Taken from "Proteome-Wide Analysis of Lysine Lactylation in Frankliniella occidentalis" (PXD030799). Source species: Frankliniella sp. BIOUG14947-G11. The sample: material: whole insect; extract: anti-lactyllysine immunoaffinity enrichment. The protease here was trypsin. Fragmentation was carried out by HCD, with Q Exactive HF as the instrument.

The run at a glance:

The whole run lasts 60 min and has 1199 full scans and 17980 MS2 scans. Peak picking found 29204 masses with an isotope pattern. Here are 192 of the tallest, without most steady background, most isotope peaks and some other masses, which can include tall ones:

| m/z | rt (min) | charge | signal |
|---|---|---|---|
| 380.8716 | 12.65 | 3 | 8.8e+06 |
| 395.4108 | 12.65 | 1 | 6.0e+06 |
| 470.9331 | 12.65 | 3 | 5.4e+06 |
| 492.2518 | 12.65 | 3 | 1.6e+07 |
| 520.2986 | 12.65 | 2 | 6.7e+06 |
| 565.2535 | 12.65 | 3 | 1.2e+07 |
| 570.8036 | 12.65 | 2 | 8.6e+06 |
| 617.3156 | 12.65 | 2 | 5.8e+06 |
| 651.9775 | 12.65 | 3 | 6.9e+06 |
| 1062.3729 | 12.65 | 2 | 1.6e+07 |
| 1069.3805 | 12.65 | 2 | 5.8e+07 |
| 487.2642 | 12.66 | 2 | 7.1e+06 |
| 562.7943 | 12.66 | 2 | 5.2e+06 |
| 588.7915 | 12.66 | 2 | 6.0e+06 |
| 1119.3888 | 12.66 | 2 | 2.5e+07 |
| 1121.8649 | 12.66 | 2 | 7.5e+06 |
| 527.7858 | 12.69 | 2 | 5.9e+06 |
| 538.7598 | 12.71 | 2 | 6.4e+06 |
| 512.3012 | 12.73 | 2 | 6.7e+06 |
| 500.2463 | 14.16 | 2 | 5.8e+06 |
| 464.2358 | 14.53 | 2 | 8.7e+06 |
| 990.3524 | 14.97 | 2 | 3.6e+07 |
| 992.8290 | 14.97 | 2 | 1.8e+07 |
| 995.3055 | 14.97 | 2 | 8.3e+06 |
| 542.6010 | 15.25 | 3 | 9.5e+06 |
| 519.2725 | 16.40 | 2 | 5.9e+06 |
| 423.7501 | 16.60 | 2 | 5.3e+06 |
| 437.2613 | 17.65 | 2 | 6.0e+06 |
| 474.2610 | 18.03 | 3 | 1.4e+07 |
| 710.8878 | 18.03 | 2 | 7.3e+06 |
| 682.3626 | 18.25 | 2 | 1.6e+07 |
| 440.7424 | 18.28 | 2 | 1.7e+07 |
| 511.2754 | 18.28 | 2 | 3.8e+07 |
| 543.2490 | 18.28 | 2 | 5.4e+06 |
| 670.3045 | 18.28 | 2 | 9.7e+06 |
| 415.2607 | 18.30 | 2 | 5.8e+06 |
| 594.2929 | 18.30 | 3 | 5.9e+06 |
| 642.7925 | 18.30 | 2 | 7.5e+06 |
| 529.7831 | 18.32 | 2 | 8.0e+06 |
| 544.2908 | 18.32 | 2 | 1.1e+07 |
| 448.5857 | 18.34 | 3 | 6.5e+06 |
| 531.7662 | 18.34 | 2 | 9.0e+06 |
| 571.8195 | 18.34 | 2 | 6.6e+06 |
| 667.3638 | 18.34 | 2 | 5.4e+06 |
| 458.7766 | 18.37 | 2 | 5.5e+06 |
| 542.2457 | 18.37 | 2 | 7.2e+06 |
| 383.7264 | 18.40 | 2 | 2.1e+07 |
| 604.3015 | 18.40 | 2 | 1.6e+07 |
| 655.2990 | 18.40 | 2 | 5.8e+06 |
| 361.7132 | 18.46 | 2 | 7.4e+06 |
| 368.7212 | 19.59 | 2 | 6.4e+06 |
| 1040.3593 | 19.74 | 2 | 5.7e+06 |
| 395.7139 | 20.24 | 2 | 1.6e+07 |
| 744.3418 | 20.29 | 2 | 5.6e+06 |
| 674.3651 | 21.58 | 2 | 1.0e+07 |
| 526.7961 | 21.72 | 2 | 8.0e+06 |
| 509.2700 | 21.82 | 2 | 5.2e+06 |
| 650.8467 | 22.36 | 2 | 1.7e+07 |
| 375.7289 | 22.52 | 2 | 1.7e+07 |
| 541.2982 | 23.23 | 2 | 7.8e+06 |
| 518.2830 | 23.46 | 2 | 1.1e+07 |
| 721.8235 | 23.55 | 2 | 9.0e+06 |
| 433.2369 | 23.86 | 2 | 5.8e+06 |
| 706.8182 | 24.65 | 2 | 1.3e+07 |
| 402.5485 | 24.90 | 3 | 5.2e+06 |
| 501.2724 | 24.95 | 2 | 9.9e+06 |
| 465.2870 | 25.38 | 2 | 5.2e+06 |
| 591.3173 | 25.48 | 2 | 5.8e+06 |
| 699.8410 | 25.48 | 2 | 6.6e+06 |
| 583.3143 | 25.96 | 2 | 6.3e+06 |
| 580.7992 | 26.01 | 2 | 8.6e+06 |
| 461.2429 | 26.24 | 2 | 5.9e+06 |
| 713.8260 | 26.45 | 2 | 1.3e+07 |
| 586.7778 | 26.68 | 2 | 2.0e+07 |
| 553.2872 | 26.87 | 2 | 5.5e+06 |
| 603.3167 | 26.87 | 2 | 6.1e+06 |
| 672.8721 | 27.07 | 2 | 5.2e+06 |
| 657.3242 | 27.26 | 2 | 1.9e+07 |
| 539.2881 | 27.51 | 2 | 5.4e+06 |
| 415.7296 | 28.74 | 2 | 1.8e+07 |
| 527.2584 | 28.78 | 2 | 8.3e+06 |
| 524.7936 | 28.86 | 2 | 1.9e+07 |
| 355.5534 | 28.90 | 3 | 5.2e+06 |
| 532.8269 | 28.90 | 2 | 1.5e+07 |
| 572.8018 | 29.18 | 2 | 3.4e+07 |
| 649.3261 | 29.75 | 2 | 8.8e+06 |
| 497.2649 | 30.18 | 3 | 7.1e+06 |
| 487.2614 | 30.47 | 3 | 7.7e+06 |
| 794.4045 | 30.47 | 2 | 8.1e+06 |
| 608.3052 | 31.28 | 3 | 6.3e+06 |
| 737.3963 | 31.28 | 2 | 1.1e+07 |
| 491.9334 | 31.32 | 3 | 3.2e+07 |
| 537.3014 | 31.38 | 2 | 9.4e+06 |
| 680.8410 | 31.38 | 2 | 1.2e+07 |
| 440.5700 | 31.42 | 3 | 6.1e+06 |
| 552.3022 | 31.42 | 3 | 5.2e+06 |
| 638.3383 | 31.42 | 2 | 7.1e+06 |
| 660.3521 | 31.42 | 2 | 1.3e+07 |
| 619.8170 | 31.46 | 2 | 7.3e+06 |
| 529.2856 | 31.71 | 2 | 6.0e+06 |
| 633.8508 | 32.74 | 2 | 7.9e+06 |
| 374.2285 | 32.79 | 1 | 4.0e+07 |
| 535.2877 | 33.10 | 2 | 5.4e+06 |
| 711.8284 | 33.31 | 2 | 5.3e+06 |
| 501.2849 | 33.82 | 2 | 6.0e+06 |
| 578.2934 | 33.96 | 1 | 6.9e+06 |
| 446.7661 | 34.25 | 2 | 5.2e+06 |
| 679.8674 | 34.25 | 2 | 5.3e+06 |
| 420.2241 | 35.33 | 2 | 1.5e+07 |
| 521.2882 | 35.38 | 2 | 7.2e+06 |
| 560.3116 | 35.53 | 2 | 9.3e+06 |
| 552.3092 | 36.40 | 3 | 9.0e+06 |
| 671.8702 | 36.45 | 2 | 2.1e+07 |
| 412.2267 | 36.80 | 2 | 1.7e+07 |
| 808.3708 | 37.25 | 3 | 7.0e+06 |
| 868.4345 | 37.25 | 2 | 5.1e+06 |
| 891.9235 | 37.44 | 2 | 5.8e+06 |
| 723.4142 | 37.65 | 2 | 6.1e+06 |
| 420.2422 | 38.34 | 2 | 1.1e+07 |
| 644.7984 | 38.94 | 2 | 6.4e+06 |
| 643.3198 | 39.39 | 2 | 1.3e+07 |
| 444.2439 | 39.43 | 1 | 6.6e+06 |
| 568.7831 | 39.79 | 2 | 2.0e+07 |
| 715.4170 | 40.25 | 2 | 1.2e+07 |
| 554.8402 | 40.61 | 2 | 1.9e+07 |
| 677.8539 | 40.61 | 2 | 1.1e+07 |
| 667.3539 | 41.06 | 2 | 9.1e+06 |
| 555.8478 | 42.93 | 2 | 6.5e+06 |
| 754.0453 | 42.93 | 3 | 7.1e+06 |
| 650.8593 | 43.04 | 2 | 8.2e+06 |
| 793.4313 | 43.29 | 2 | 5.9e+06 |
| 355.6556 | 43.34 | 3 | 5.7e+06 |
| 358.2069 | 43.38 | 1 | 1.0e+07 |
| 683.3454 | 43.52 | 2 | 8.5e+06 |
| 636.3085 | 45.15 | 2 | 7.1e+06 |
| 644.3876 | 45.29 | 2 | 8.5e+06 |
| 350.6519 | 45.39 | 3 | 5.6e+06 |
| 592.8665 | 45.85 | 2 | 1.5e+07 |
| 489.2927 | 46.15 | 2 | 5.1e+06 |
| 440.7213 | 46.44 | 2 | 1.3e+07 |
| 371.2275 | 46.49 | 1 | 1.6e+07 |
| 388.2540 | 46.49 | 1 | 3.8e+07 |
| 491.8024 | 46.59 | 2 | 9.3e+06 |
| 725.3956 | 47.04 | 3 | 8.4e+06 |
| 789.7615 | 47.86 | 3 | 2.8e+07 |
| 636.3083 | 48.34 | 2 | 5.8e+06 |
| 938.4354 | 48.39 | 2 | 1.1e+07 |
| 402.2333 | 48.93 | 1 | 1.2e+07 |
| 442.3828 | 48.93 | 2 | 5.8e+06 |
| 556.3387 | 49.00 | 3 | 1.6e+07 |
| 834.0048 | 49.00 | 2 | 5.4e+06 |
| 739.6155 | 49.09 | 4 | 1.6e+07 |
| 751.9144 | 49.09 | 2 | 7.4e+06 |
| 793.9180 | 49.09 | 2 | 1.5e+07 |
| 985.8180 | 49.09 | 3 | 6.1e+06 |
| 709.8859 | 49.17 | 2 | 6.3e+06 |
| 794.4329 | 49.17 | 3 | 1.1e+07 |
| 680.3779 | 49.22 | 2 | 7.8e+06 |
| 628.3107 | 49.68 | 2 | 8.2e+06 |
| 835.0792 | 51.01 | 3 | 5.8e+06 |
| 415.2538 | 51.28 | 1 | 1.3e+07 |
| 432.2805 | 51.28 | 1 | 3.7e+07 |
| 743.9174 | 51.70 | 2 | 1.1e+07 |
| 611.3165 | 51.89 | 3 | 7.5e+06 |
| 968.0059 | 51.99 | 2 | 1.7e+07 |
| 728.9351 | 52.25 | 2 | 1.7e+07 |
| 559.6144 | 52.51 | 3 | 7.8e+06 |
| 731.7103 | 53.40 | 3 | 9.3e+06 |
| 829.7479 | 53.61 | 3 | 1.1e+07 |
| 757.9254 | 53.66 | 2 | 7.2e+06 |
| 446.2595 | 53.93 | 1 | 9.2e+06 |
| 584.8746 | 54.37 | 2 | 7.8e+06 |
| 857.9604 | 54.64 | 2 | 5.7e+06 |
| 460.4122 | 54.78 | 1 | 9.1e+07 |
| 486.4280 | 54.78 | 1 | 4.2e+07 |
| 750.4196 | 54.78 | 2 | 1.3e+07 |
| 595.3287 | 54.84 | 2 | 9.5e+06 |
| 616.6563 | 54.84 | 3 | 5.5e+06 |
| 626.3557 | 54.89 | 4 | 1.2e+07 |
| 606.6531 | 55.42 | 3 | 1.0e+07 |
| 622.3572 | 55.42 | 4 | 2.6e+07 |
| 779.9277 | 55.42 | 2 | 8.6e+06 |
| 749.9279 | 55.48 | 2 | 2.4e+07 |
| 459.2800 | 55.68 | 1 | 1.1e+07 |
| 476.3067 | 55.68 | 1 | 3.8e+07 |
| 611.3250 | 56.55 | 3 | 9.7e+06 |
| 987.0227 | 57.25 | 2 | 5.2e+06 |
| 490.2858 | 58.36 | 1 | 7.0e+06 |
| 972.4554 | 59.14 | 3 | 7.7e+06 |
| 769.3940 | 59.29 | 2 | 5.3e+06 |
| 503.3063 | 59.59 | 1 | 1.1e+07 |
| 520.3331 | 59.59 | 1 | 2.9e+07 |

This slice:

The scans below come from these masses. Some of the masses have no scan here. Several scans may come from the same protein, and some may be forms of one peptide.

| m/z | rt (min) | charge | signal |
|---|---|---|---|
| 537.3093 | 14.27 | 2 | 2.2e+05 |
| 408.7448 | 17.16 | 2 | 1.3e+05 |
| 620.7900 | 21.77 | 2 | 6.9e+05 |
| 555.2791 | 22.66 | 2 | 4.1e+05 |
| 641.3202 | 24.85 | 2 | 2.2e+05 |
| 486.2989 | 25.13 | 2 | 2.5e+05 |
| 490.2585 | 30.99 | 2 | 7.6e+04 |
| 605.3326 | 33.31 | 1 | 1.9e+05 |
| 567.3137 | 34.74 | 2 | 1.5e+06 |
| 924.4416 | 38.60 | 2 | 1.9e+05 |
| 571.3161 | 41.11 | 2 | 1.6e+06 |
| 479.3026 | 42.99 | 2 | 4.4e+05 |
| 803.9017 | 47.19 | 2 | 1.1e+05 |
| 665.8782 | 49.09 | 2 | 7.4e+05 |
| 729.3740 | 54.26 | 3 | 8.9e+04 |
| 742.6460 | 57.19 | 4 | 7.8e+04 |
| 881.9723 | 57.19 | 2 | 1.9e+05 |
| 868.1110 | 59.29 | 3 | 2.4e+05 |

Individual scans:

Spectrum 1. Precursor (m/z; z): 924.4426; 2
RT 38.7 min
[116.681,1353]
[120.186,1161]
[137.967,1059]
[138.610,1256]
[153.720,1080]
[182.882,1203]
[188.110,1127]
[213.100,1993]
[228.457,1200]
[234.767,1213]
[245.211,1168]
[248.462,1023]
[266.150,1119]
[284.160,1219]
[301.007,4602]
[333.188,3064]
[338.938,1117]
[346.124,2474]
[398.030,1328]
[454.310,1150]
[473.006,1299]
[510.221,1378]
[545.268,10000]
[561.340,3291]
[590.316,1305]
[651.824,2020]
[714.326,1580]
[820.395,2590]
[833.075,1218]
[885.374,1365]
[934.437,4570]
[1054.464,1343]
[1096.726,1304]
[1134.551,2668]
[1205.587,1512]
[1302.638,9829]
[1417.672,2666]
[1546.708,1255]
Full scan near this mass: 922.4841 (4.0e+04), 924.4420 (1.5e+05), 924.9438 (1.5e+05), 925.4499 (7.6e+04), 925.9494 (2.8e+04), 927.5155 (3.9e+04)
Candidate: VTTEDPAK[+72.0211]NFQPDTGR
Assignment confidence: 90%
Runners-up: none
From: Pyruvate carboxylase (LOC113202510, A0A6J1S015, Frankliniella occidentalis)
What each peak is:
333.188 y3 +TGR
545.268 y5 +PD
820.395 y7 +FQ
934.437 y8 +N
1134.551 y9 +K[+72.0211]
1205.587 y10 +A
1302.638 y11 +P
651.824 y11²⁺
1417.672 y12 +D
1546.708 y13 +E
714.326 b7
284.160 b3-H2O
346.124 int(TED)

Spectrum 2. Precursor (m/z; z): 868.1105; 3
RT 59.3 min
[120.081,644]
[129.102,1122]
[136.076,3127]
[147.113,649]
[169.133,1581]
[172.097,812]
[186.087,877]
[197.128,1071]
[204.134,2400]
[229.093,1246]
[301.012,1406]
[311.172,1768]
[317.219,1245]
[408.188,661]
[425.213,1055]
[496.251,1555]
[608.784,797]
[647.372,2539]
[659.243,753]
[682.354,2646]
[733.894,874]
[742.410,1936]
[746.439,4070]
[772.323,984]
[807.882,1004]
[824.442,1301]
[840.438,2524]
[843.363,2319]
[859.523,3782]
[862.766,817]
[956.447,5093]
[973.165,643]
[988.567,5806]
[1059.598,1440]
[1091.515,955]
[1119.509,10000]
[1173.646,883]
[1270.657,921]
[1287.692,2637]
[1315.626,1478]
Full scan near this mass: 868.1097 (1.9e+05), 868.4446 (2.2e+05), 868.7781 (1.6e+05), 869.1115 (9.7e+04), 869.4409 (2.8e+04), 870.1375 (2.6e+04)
Candidate: YDAGDHLALYPVNNAELVN[+0.9840]K[+86.0368]LGK as its M+1 isotope
Assignment confidence: 65%
Runners-up: YDAGDHLALYPVNN[+0.9840]AELVNK[+86.0368]LGK as its M+1 isotope 10%; YDAGDHLALYPVN[+0.9840]NAELVNK[+86.0368]LGK as its M+1 isotope 10%
From: NADPH--cytochrome P450 reductase (LOC113201764, A0A6J1RQR8, Frankliniella occidentalis)
What each peak is for the first candidate:
147.113 y1 +K
204.134 y2 +G
317.219 y3 +L
659.243 b6
772.323 b7 +L
843.363 b8 +A
956.447 b9 +L
1119.509 b10 +Y
608.784 b11²⁺ +P
1315.626 b12 +V
807.882 b15²⁺ +NNA
129.102 y1-H2O
1091.515 a10
311.172 int(PVN)
425.213 int(PVNN)
496.251 int(PVNNA)
136.076 imm(Y)

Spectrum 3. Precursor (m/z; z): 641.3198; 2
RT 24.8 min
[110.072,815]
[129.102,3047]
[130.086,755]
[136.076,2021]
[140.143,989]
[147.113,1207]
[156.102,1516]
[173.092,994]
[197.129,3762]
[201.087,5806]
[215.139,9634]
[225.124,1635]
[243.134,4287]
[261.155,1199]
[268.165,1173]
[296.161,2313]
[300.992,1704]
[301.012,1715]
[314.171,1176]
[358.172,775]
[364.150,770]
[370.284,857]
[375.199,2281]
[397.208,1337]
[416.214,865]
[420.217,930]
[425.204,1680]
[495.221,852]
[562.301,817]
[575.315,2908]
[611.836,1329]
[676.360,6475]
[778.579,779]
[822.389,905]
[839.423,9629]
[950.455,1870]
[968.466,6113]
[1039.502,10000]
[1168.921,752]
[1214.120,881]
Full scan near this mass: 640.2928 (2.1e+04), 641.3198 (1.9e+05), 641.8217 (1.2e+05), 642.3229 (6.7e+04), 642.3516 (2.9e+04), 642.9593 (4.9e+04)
Candidate: ELAEYTK[+72.0211]NNK
Assignment confidence: 90%
Runners-up: none
From: NADPH--cytochrome P450 reductase (LOC113201764, A0A6J1RQR8, Frankliniella occidentalis)
What each peak is:
147.113 y1 +K
261.155 y2 +N
375.199 y3 +N
575.315 y4 +K[+72.0211]
676.360 y5 +T
839.423 y6 +Y
420.217 y6²⁺
968.466 y7 +E
1039.502 y8 +A
243.134 b2 +EL
314.171 b3 +A
129.102 y1-H2O
130.086 y1-NH3
358.172 y3-NH3
822.389 y6-NH3
950.455 y7-H2O
225.124 b2-H2O
296.161 b3-H2O
425.204 b4-H2O
215.139 a2
173.092 int(AE-CO)
201.087 int(AE)
364.150 int(AEY)
416.214 int(TK[+72.0211]N)
136.076 imm(Y)

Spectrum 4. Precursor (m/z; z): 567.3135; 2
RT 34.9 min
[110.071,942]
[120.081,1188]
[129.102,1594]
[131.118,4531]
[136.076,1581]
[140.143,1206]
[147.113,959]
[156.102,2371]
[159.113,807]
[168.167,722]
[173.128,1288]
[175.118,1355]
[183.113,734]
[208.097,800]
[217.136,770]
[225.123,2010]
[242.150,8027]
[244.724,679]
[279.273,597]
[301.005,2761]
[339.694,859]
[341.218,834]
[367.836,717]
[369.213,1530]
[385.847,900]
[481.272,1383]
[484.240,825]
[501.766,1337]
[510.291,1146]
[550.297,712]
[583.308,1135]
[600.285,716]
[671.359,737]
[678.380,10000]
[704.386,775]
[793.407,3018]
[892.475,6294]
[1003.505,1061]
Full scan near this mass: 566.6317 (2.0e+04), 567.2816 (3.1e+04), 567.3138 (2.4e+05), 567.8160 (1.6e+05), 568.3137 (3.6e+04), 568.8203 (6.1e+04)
Candidate: LQVDPAK[+72.0211]YK
Assignment confidence: 90%
Runners-up: none
From: Phosphate carrier protein, mitochondrial (LOC113204863, A0A6J1S5R2, Frankliniella occidentalis)
What each peak is:
147.113 y1 +K
510.291 y3 +K[+72.0211]Y
678.380 y5 +PA
339.694 y5²⁺
793.407 y6 +D
892.475 y7 +V
242.150 b2 +LQ
341.218 b3 +V
129.102 y1-H2O
1003.505 y8-NH3
501.766 y8-H2O²⁺
225.123 b2-NH3
369.213 int(PAK[+72.0211])
484.240 int(DPAK[+72.0211])
136.076 imm(Y)

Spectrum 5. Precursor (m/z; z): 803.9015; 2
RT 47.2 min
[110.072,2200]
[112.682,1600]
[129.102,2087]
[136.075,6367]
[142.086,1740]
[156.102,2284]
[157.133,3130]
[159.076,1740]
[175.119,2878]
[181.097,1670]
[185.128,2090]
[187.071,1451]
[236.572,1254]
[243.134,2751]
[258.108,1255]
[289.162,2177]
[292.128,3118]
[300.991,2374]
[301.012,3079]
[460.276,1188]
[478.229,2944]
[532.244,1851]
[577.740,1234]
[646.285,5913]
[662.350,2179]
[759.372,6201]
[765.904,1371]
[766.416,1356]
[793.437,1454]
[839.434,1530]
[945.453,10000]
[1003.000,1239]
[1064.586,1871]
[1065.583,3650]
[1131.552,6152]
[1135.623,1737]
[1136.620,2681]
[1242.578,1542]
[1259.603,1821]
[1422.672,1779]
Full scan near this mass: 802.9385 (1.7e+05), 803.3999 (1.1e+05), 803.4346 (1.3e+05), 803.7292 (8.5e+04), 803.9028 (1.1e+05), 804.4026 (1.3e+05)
Candidate: ALYQK[+58.0055]WINQDNR
Assignment confidence: 75%
Runners-up: none
From: NADPH--cytochrome P450 reductase (LOC113201764, A0A6J1RQR8, Frankliniella occidentalis), if the peptide is right
What each peak is:
175.119 y1 +R
289.162 y2 +N
532.244 y4 +QD
646.285 y5 +N
759.372 y6 +I
945.453 y7 +W
1131.552 y8 +K[+58.0055]
1259.603 y9 +Q
1422.672 y10 +Y
185.128 b2 +AL
662.350 b5 +YQK[+58.0055]
1242.578 y9-NH3
157.133 a2
292.128 int(YQ)
478.229 int(YQK[+58.0055])
136.075 imm(Y)

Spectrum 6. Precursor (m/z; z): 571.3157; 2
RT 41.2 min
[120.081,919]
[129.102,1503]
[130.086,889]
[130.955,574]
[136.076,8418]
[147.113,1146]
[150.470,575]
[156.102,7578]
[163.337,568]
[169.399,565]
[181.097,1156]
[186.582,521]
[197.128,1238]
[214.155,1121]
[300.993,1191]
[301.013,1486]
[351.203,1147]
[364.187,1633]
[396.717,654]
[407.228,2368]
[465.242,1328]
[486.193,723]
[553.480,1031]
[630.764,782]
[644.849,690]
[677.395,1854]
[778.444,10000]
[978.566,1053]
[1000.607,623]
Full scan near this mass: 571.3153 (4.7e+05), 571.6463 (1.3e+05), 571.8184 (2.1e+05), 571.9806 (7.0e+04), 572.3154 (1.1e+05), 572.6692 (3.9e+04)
Candidate: YK[+72.0211]TLVNGFK
Assignment confidence: 90%
Runners-up: none
From: Phosphate carrier protein, mitochondrial (LOC113204863, A0A6J1S5R2, Frankliniella occidentalis)
What each peak is:
147.113 y1 +K
351.203 y3 +GF
778.444 y7
978.566 y8 +K[+72.0211]
364.187 b2 +YK[+72.0211]
465.242 b3 +T
677.395 b5 +LV
129.102 y1-H2O
130.086 y1-NH3
120.081 imm(F)
136.076 imm(Y)

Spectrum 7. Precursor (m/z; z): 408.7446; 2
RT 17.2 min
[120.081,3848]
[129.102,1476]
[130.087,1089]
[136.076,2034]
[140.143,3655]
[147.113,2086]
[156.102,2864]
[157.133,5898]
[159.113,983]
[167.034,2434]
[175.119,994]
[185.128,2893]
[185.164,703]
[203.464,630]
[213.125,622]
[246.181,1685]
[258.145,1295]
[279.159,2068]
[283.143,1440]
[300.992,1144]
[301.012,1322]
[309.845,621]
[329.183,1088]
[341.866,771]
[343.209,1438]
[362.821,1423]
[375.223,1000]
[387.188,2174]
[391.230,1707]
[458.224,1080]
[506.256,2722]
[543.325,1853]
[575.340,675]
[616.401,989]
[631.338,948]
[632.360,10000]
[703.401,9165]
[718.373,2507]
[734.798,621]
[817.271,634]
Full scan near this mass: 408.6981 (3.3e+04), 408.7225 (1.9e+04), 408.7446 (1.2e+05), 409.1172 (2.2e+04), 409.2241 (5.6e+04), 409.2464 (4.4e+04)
Candidate: LAGK[+72.0211]EVK
Assignment confidence: 90%
Runners-up: none
From: Mitochondrial glutamate carrier 2 (LOC113212112, A0A6J1T766, Frankliniella occidentalis)
What each peak is:
147.113 y1 +K
246.181 y2 +V
375.223 y3 +E
575.340 y4 +K[+72.0211]
632.360 y5 +G
703.401 y6 +A
185.128 b2 +LA
129.102 y1-H2O
130.087 y1-NH3
213.125 b4-NH3²⁺
157.133 a2
258.145 int(GK[+72.0211])
329.183 int(AGK[+72.0211])
387.188 int(GK[+72.0211]E)
458.224 int(AGK[+72.0211]E)

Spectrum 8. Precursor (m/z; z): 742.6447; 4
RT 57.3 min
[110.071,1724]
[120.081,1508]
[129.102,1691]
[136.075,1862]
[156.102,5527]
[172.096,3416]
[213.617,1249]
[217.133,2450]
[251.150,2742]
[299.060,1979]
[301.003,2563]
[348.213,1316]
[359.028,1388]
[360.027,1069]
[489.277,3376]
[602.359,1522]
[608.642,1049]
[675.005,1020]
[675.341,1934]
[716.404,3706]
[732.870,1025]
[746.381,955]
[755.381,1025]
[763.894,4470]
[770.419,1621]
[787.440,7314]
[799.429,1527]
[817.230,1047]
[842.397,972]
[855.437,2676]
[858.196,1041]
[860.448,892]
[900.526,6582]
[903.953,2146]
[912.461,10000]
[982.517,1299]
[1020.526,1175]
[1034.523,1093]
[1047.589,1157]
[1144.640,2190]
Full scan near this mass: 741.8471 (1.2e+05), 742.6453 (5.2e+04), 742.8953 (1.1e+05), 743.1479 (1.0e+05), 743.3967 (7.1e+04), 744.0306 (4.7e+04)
Candidate: LHSFVNQRPPFDAK[+72.0211]NPFLANITVNR
Assignment confidence: 40%
Runners-up: none
From: NADPH--cytochrome P450 reductase (LOC113201764, A0A6J1RQR8, Frankliniella occidentalis), if the peptide is right
What each peak is:
489.277 y4
602.359 y5 +I
716.404 y6 +N
787.440 y7 +A
900.526 y8 +L
1047.589 y9 +F
1144.640 y10 +P
251.150 b2 +LH
982.517 b8
755.381 b13²⁺
855.437 b14²⁺ +K[+72.0211]
912.461 b15²⁺ +N
608.642 b15³⁺
1034.523 b17²⁺ +PF
770.419 y7-NH3
746.381 b13-H2O²⁺
903.953 b15-NH3²⁺
110.071 imm(H)
120.081 imm(F)

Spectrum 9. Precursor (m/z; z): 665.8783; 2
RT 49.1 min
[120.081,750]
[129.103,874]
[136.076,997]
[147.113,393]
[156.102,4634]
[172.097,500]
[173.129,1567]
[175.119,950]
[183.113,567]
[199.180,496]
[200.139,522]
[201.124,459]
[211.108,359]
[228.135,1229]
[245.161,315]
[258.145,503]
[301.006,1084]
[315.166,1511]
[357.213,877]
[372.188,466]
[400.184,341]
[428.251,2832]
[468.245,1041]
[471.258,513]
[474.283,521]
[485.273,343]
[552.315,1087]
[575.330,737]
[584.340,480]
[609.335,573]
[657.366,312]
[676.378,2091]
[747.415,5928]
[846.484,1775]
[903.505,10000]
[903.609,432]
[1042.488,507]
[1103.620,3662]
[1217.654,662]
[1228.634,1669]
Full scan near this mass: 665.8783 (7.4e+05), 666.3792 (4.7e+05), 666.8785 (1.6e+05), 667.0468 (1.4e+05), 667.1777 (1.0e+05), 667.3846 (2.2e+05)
Candidate: INK[+72.0211]GVATTWLR
Assignment confidence: 90%
Runners-up: none
From: NADPH--cytochrome P450 reductase (LOC113201764, A0A6J1RQR8, Frankliniella occidentalis)
What each peak is:
175.119 y1 +R
474.283 y3 +WL
575.330 y4 +T
676.378 y5 +T
747.415 y6 +A
846.484 y7 +V
903.505 y8 +G
1103.620 y9 +K[+72.0211]
552.315 y9²⁺
1217.654 y10 +N
609.335 y10²⁺
228.135 b2 +IN
428.251 b3 +K[+72.0211]
485.273 b4 +G
584.340 b5 +V
211.108 b2-NH3
468.245 b4-NH3
200.139 a2
657.366 prec-NH3²⁺
258.145 int(K[+72.0211]G)
315.166 int(NK[+72.0211])
357.213 int(K[+72.0211]GV)
372.188 int(NK[+72.0211]G)
471.258 int(NK[+72.0211]GV)

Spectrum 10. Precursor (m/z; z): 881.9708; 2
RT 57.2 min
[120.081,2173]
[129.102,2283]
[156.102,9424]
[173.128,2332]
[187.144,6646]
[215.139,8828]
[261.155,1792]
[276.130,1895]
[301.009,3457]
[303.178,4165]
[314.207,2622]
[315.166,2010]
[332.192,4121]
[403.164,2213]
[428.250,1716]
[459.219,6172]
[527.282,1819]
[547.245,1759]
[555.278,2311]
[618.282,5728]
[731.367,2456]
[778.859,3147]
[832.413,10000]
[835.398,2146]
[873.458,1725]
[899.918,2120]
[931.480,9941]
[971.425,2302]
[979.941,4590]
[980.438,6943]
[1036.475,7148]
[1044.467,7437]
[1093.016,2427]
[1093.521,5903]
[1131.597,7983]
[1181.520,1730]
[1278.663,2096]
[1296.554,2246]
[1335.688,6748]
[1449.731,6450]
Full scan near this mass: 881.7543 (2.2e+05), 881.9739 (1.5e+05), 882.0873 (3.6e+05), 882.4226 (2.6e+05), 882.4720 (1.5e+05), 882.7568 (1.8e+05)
Candidate: TLVNGFK[+72.0211]VTIAEDGAR
Assignment confidence: 90%
Runners-up: none
From: Phosphate carrier protein, mitochondrial (LOC113204863, A0A6J1S5R2, Frankliniella occidentalis)
What each peak is:
303.178 y3 +GAR
547.245 y5 +ED
618.282 y6 +A
731.367 y7 +I
832.413 y8 +T
931.480 y9 +V
1131.597 y10 +K[+72.0211]
1278.663 y11 +F
1335.688 y12 +G
1449.731 y13 +N
215.139 b2 +TL
314.207 b3 +V
428.250 b4 +N
187.144 a2
873.458 prec-NH3²⁺
120.081 imm(F)

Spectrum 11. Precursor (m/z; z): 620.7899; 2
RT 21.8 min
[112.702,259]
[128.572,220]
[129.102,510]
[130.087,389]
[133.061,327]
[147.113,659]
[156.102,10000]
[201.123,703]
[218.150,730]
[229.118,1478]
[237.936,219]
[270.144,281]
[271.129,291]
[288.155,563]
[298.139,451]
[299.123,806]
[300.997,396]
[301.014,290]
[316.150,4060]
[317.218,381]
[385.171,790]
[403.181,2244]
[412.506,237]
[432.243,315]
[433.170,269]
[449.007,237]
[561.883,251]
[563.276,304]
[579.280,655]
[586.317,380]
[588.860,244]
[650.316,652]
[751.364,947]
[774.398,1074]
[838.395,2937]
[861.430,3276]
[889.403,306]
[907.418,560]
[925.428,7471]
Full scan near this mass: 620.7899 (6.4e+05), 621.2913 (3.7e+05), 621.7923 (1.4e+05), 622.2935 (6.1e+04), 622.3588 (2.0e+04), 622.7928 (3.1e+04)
Candidate: DK[+72.0211]SSTAM[+15.9949]DVAK
Assignment confidence: 90%
Runners-up: none
From: Phosphate carrier protein, mitochondrial (LOC113204863, A0A6J1S5R2, Frankliniella occidentalis)
What each peak is:
147.113 y1 +K
218.150 y2 +A
317.218 y3 +V
432.243 y4 +D
579.280 y5 +M[+15.9949]
650.316 y6 +A
751.364 y7 +T
838.395 y8 +S
925.428 y9 +S
563.276 y10²⁺ +K[+72.0211]
316.150 b2 +DK[+72.0211]
403.181 b3 +S
129.102 y1-H2O
130.087 y1-NH3
201.123 y2-NH3
586.317 y6-CH4SO
774.398 y8-CH4SO
861.430 y9-CH4SO
907.418 y9-H2O
298.139 b2-H2O
299.123 b2-NH3
385.171 b3-H2O
288.155 a2

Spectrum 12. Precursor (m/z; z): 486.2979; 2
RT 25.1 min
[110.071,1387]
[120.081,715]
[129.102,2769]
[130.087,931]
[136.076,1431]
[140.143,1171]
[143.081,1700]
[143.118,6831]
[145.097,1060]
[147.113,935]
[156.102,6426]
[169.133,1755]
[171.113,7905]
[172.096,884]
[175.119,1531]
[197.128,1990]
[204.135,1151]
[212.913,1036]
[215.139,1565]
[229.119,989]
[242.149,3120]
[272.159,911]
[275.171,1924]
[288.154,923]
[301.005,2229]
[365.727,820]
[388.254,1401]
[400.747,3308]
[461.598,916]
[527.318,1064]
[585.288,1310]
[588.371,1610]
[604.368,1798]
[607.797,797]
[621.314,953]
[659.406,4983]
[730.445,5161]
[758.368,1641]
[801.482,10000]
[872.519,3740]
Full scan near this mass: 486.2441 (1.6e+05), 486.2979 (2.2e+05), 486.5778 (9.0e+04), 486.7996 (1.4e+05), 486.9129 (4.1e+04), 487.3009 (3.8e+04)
Candidate: VAAAAK[+72.0211]LAGK
Assignment confidence: 90%
Runners-up: none
From: Mitochondrial glutamate carrier 2 (LOC113212112, A0A6J1T766, Frankliniella occidentalis)
What each peak is:
147.113 y1 +K
204.135 y2 +G
275.171 y3 +A
388.254 y4 +L
588.371 y5 +K[+72.0211]
659.406 y6 +A
730.445 y7 +A
365.727 y7²⁺
801.482 y8 +A
872.519 y9 +A
171.113 b2 +VA
242.149 b3 +A
129.102 y1-H2O
130.087 y1-NH3
143.118 a2
143.081 int(AA)
272.159 int(AK[+72.0211])

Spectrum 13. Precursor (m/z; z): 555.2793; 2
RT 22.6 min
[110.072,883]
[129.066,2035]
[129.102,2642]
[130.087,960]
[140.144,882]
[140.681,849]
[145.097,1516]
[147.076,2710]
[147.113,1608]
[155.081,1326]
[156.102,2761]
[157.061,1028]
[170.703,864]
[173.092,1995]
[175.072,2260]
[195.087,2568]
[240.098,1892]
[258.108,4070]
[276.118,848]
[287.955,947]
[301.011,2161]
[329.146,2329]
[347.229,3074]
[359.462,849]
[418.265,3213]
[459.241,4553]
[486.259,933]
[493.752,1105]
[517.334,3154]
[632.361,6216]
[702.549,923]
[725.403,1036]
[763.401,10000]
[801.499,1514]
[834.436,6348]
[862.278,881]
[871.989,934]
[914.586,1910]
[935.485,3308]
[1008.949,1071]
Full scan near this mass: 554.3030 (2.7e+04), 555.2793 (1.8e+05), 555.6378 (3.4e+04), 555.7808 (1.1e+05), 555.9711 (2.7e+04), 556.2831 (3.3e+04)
Candidate: SSTAMDVAK[+72.0211]K
Assignment confidence: 90%
Runners-up: none
From: Phosphate carrier protein, mitochondrial (LOC113204863, A0A6J1S5R2, Frankliniella occidentalis)
What each peak is:
147.113 y1 +K
347.229 y2 +K[+72.0211]
418.265 y3 +A
517.334 y4 +V
632.361 y5 +D
763.401 y6 +M
834.436 y7 +A
935.485 y8 +T
175.072 b2 +SS
276.118 b3 +T
129.102 y1-H2O
130.087 y1-NH3
459.241 y8-H2O²⁺
157.061 b2-H2O
258.108 b3-H2O
329.146 b4-H2O
147.076 a2
145.097 int(TA-CO)
155.081 int(TA-H2O)
173.092 int(TA)

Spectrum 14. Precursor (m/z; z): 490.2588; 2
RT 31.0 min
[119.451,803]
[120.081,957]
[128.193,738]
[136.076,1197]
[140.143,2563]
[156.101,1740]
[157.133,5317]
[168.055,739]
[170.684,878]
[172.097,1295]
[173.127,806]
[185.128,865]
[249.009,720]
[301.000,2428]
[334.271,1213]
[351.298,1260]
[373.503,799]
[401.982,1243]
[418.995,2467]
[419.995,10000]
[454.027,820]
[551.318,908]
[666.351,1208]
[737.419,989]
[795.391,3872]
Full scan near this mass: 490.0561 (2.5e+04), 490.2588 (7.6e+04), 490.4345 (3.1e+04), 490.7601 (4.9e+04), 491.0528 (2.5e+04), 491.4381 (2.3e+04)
Candidate: AIEDFGK[+72.0211]K
Assignment confidence: 30%
Runners-up: AIEDFGKK[+72.0211] 10%
The doubt is over which residue is modified.
From: Carnitine O-acetyltransferase isoform X1 (LOC113201994, A0A6J1RXZ7, Frankliniella occidentalis), if the peptide is right
What each peak is for the first candidate:
551.318 y4
666.351 y5 +D
795.391 y6 +E
185.128 b2 +AI
157.133 a2
120.081 imm(F)

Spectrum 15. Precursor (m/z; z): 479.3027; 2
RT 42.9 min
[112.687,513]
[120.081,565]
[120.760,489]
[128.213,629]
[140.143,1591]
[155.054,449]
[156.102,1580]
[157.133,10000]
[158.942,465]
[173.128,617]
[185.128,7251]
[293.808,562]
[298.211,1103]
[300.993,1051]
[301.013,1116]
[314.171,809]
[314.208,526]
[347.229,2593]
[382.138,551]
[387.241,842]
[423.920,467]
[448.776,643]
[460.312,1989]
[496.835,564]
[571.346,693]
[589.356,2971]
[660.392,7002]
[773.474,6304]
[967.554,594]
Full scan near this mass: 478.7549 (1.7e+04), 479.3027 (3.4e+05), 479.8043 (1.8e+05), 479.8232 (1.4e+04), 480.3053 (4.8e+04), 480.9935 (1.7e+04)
Candidate: ALLAELK[+72.0211]K
Assignment confidence: 55%
Runners-up: ALLAELKK[+72.0211] 35%
The doubt is over which residue is modified.
From: C-factor isoform X1 (LOC113201830, A0A6J1RT50, Frankliniella occidentalis)
What each peak is for the first candidate:
347.229 y2 +K[+72.0211]K
460.312 y3 +L
589.356 y4 +E
660.392 y5 +A
773.474 y6 +L
387.241 y6²⁺
185.128 b2 +AL
298.211 b3 +L
571.346 y4-H2O
157.133 a2
314.171 int(LAE)
314.208 int(LK[+72.0211])

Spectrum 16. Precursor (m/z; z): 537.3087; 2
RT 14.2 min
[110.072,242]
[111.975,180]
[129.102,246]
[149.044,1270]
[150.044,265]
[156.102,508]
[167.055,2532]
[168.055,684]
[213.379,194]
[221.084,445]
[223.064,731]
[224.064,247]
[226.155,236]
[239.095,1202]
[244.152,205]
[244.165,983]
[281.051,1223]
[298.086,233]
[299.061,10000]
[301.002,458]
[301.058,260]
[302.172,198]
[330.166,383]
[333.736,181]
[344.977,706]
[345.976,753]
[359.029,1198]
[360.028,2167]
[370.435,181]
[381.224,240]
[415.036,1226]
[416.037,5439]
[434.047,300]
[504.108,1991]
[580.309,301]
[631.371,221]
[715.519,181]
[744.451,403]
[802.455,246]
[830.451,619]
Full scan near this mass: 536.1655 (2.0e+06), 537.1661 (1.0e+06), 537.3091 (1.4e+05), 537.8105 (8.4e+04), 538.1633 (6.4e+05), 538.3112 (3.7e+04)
Candidate: K[+72.0211]EIHIHPK
Assignment confidence: 40%
Runners-up: none
From: Pyruvate carboxylase (LOC113202510, A0A6J1S015, Frankliniella occidentalis), if the peptide is right
What each peak is:
244.165 y2 +PK
381.224 y3 +H
631.371 y5 +HI
744.451 y6 +I
330.166 b2 +K[+72.0211]E
580.309 b4 +IH
830.451 b6 +IH
129.102 y1-H2O
226.155 y2-H2O
302.172 a2
802.455 a6
110.072 imm(H)

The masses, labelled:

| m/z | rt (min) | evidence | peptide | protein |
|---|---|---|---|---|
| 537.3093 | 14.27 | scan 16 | K[+72.0211]EIHIHPK (only a guess) | Pyruvate carboxylase (A0A6J1S015), if the peptide is right |
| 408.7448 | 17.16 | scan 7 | LAGK[+72.0211]EVK | Mitochondrial glutamate carrier 2 (A0A6J1T766) |
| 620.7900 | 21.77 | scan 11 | DK[+72.0211]SSTAM[+15.9949]DVAK | Phosphate carrier protein, mitochondrial (A0A6J1S5R2) |
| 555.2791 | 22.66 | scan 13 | SSTAMDVAK[+72.0211]K | Phosphate carrier protein, mitochondrial (A0A6J1S5R2) |
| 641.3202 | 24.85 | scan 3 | ELAEYTK[+72.0211]NNK | NADPH--cytochrome P450 reductase (A0A6J1RQR8) |
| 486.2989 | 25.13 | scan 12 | VAAAAK[+72.0211]LAGK | Mitochondrial glutamate carrier 2 (A0A6J1T766) |
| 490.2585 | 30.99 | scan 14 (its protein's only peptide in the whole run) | AIEDFGK[+72.0211]K (only a guess) | Carnitine O-acetyltransferase isoform X1 (A0A6J1RXZ7), if the peptide is right (rests on one peptide) |
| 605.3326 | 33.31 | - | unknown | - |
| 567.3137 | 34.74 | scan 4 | LQVDPAK[+72.0211]YK | Phosphate carrier protein, mitochondrial (A0A6J1S5R2) |
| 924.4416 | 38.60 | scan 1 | VTTEDPAK[+72.0211]NFQPDTGR | Pyruvate carboxylase (A0A6J1S015) |
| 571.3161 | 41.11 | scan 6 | YK[+72.0211]TLVNGFK | Phosphate carrier protein, mitochondrial (A0A6J1S5R2) |
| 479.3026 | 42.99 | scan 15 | ALLAELK[+72.0211]K (site uncertain) | C-factor isoform X1 (A0A6J1RT50) |
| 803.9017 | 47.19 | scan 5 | ALYQK[+58.0055]WINQDNR (uncertain) | NADPH--cytochrome P450 reductase (A0A6J1RQR8), if the peptide is right |
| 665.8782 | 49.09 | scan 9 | INK[+72.0211]GVATTWLR | NADPH--cytochrome P450 reductase (A0A6J1RQR8) |
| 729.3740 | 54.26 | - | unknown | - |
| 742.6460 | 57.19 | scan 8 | LHSFVNQRPPFDAK[+72.0211]NPFLANITVNR (only a guess) | NADPH--cytochrome P450 reductase (A0A6J1RQR8), if the peptide is right |
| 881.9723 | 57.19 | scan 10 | TLVNGFK[+72.0211]VTIAEDGAR | Phosphate carrier protein, mitochondrial (A0A6J1S5R2) |
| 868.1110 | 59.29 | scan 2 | YDAGDHLALYPVNNAELVN[+0.9840]K[+86.0368]LGK as its M+1 isotope (uncertain) | NADPH--cytochrome P450 reductase (A0A6J1RQR8) |

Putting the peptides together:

- Scans 2, 3 and 9: 3 peptides of NADPH--cytochrome P450 reductase (LOC113201764, A0A6J1RQR8, Frankliniella occidentalis). These scans cover residues 316-338, 390-399 and 487-497 of its 678 residues. Scans 5 and 8 may belong here too.
- Scans 4, 6, 10, 11 and 13: 5 peptides of Phosphate carrier protein, mitochondrial (LOC113204863, A0A6J1S5R2, Frankliniella occidentalis). These scans cover residues 80-104 and 281-292 of its 348 residues.
- Scans 7 and 12: 2 peptides of Mitochondrial glutamate carrier 2 (LOC113212112, A0A6J1T766, Frankliniella occidentalis). These scans cover residues 150-162 of its 315 residues.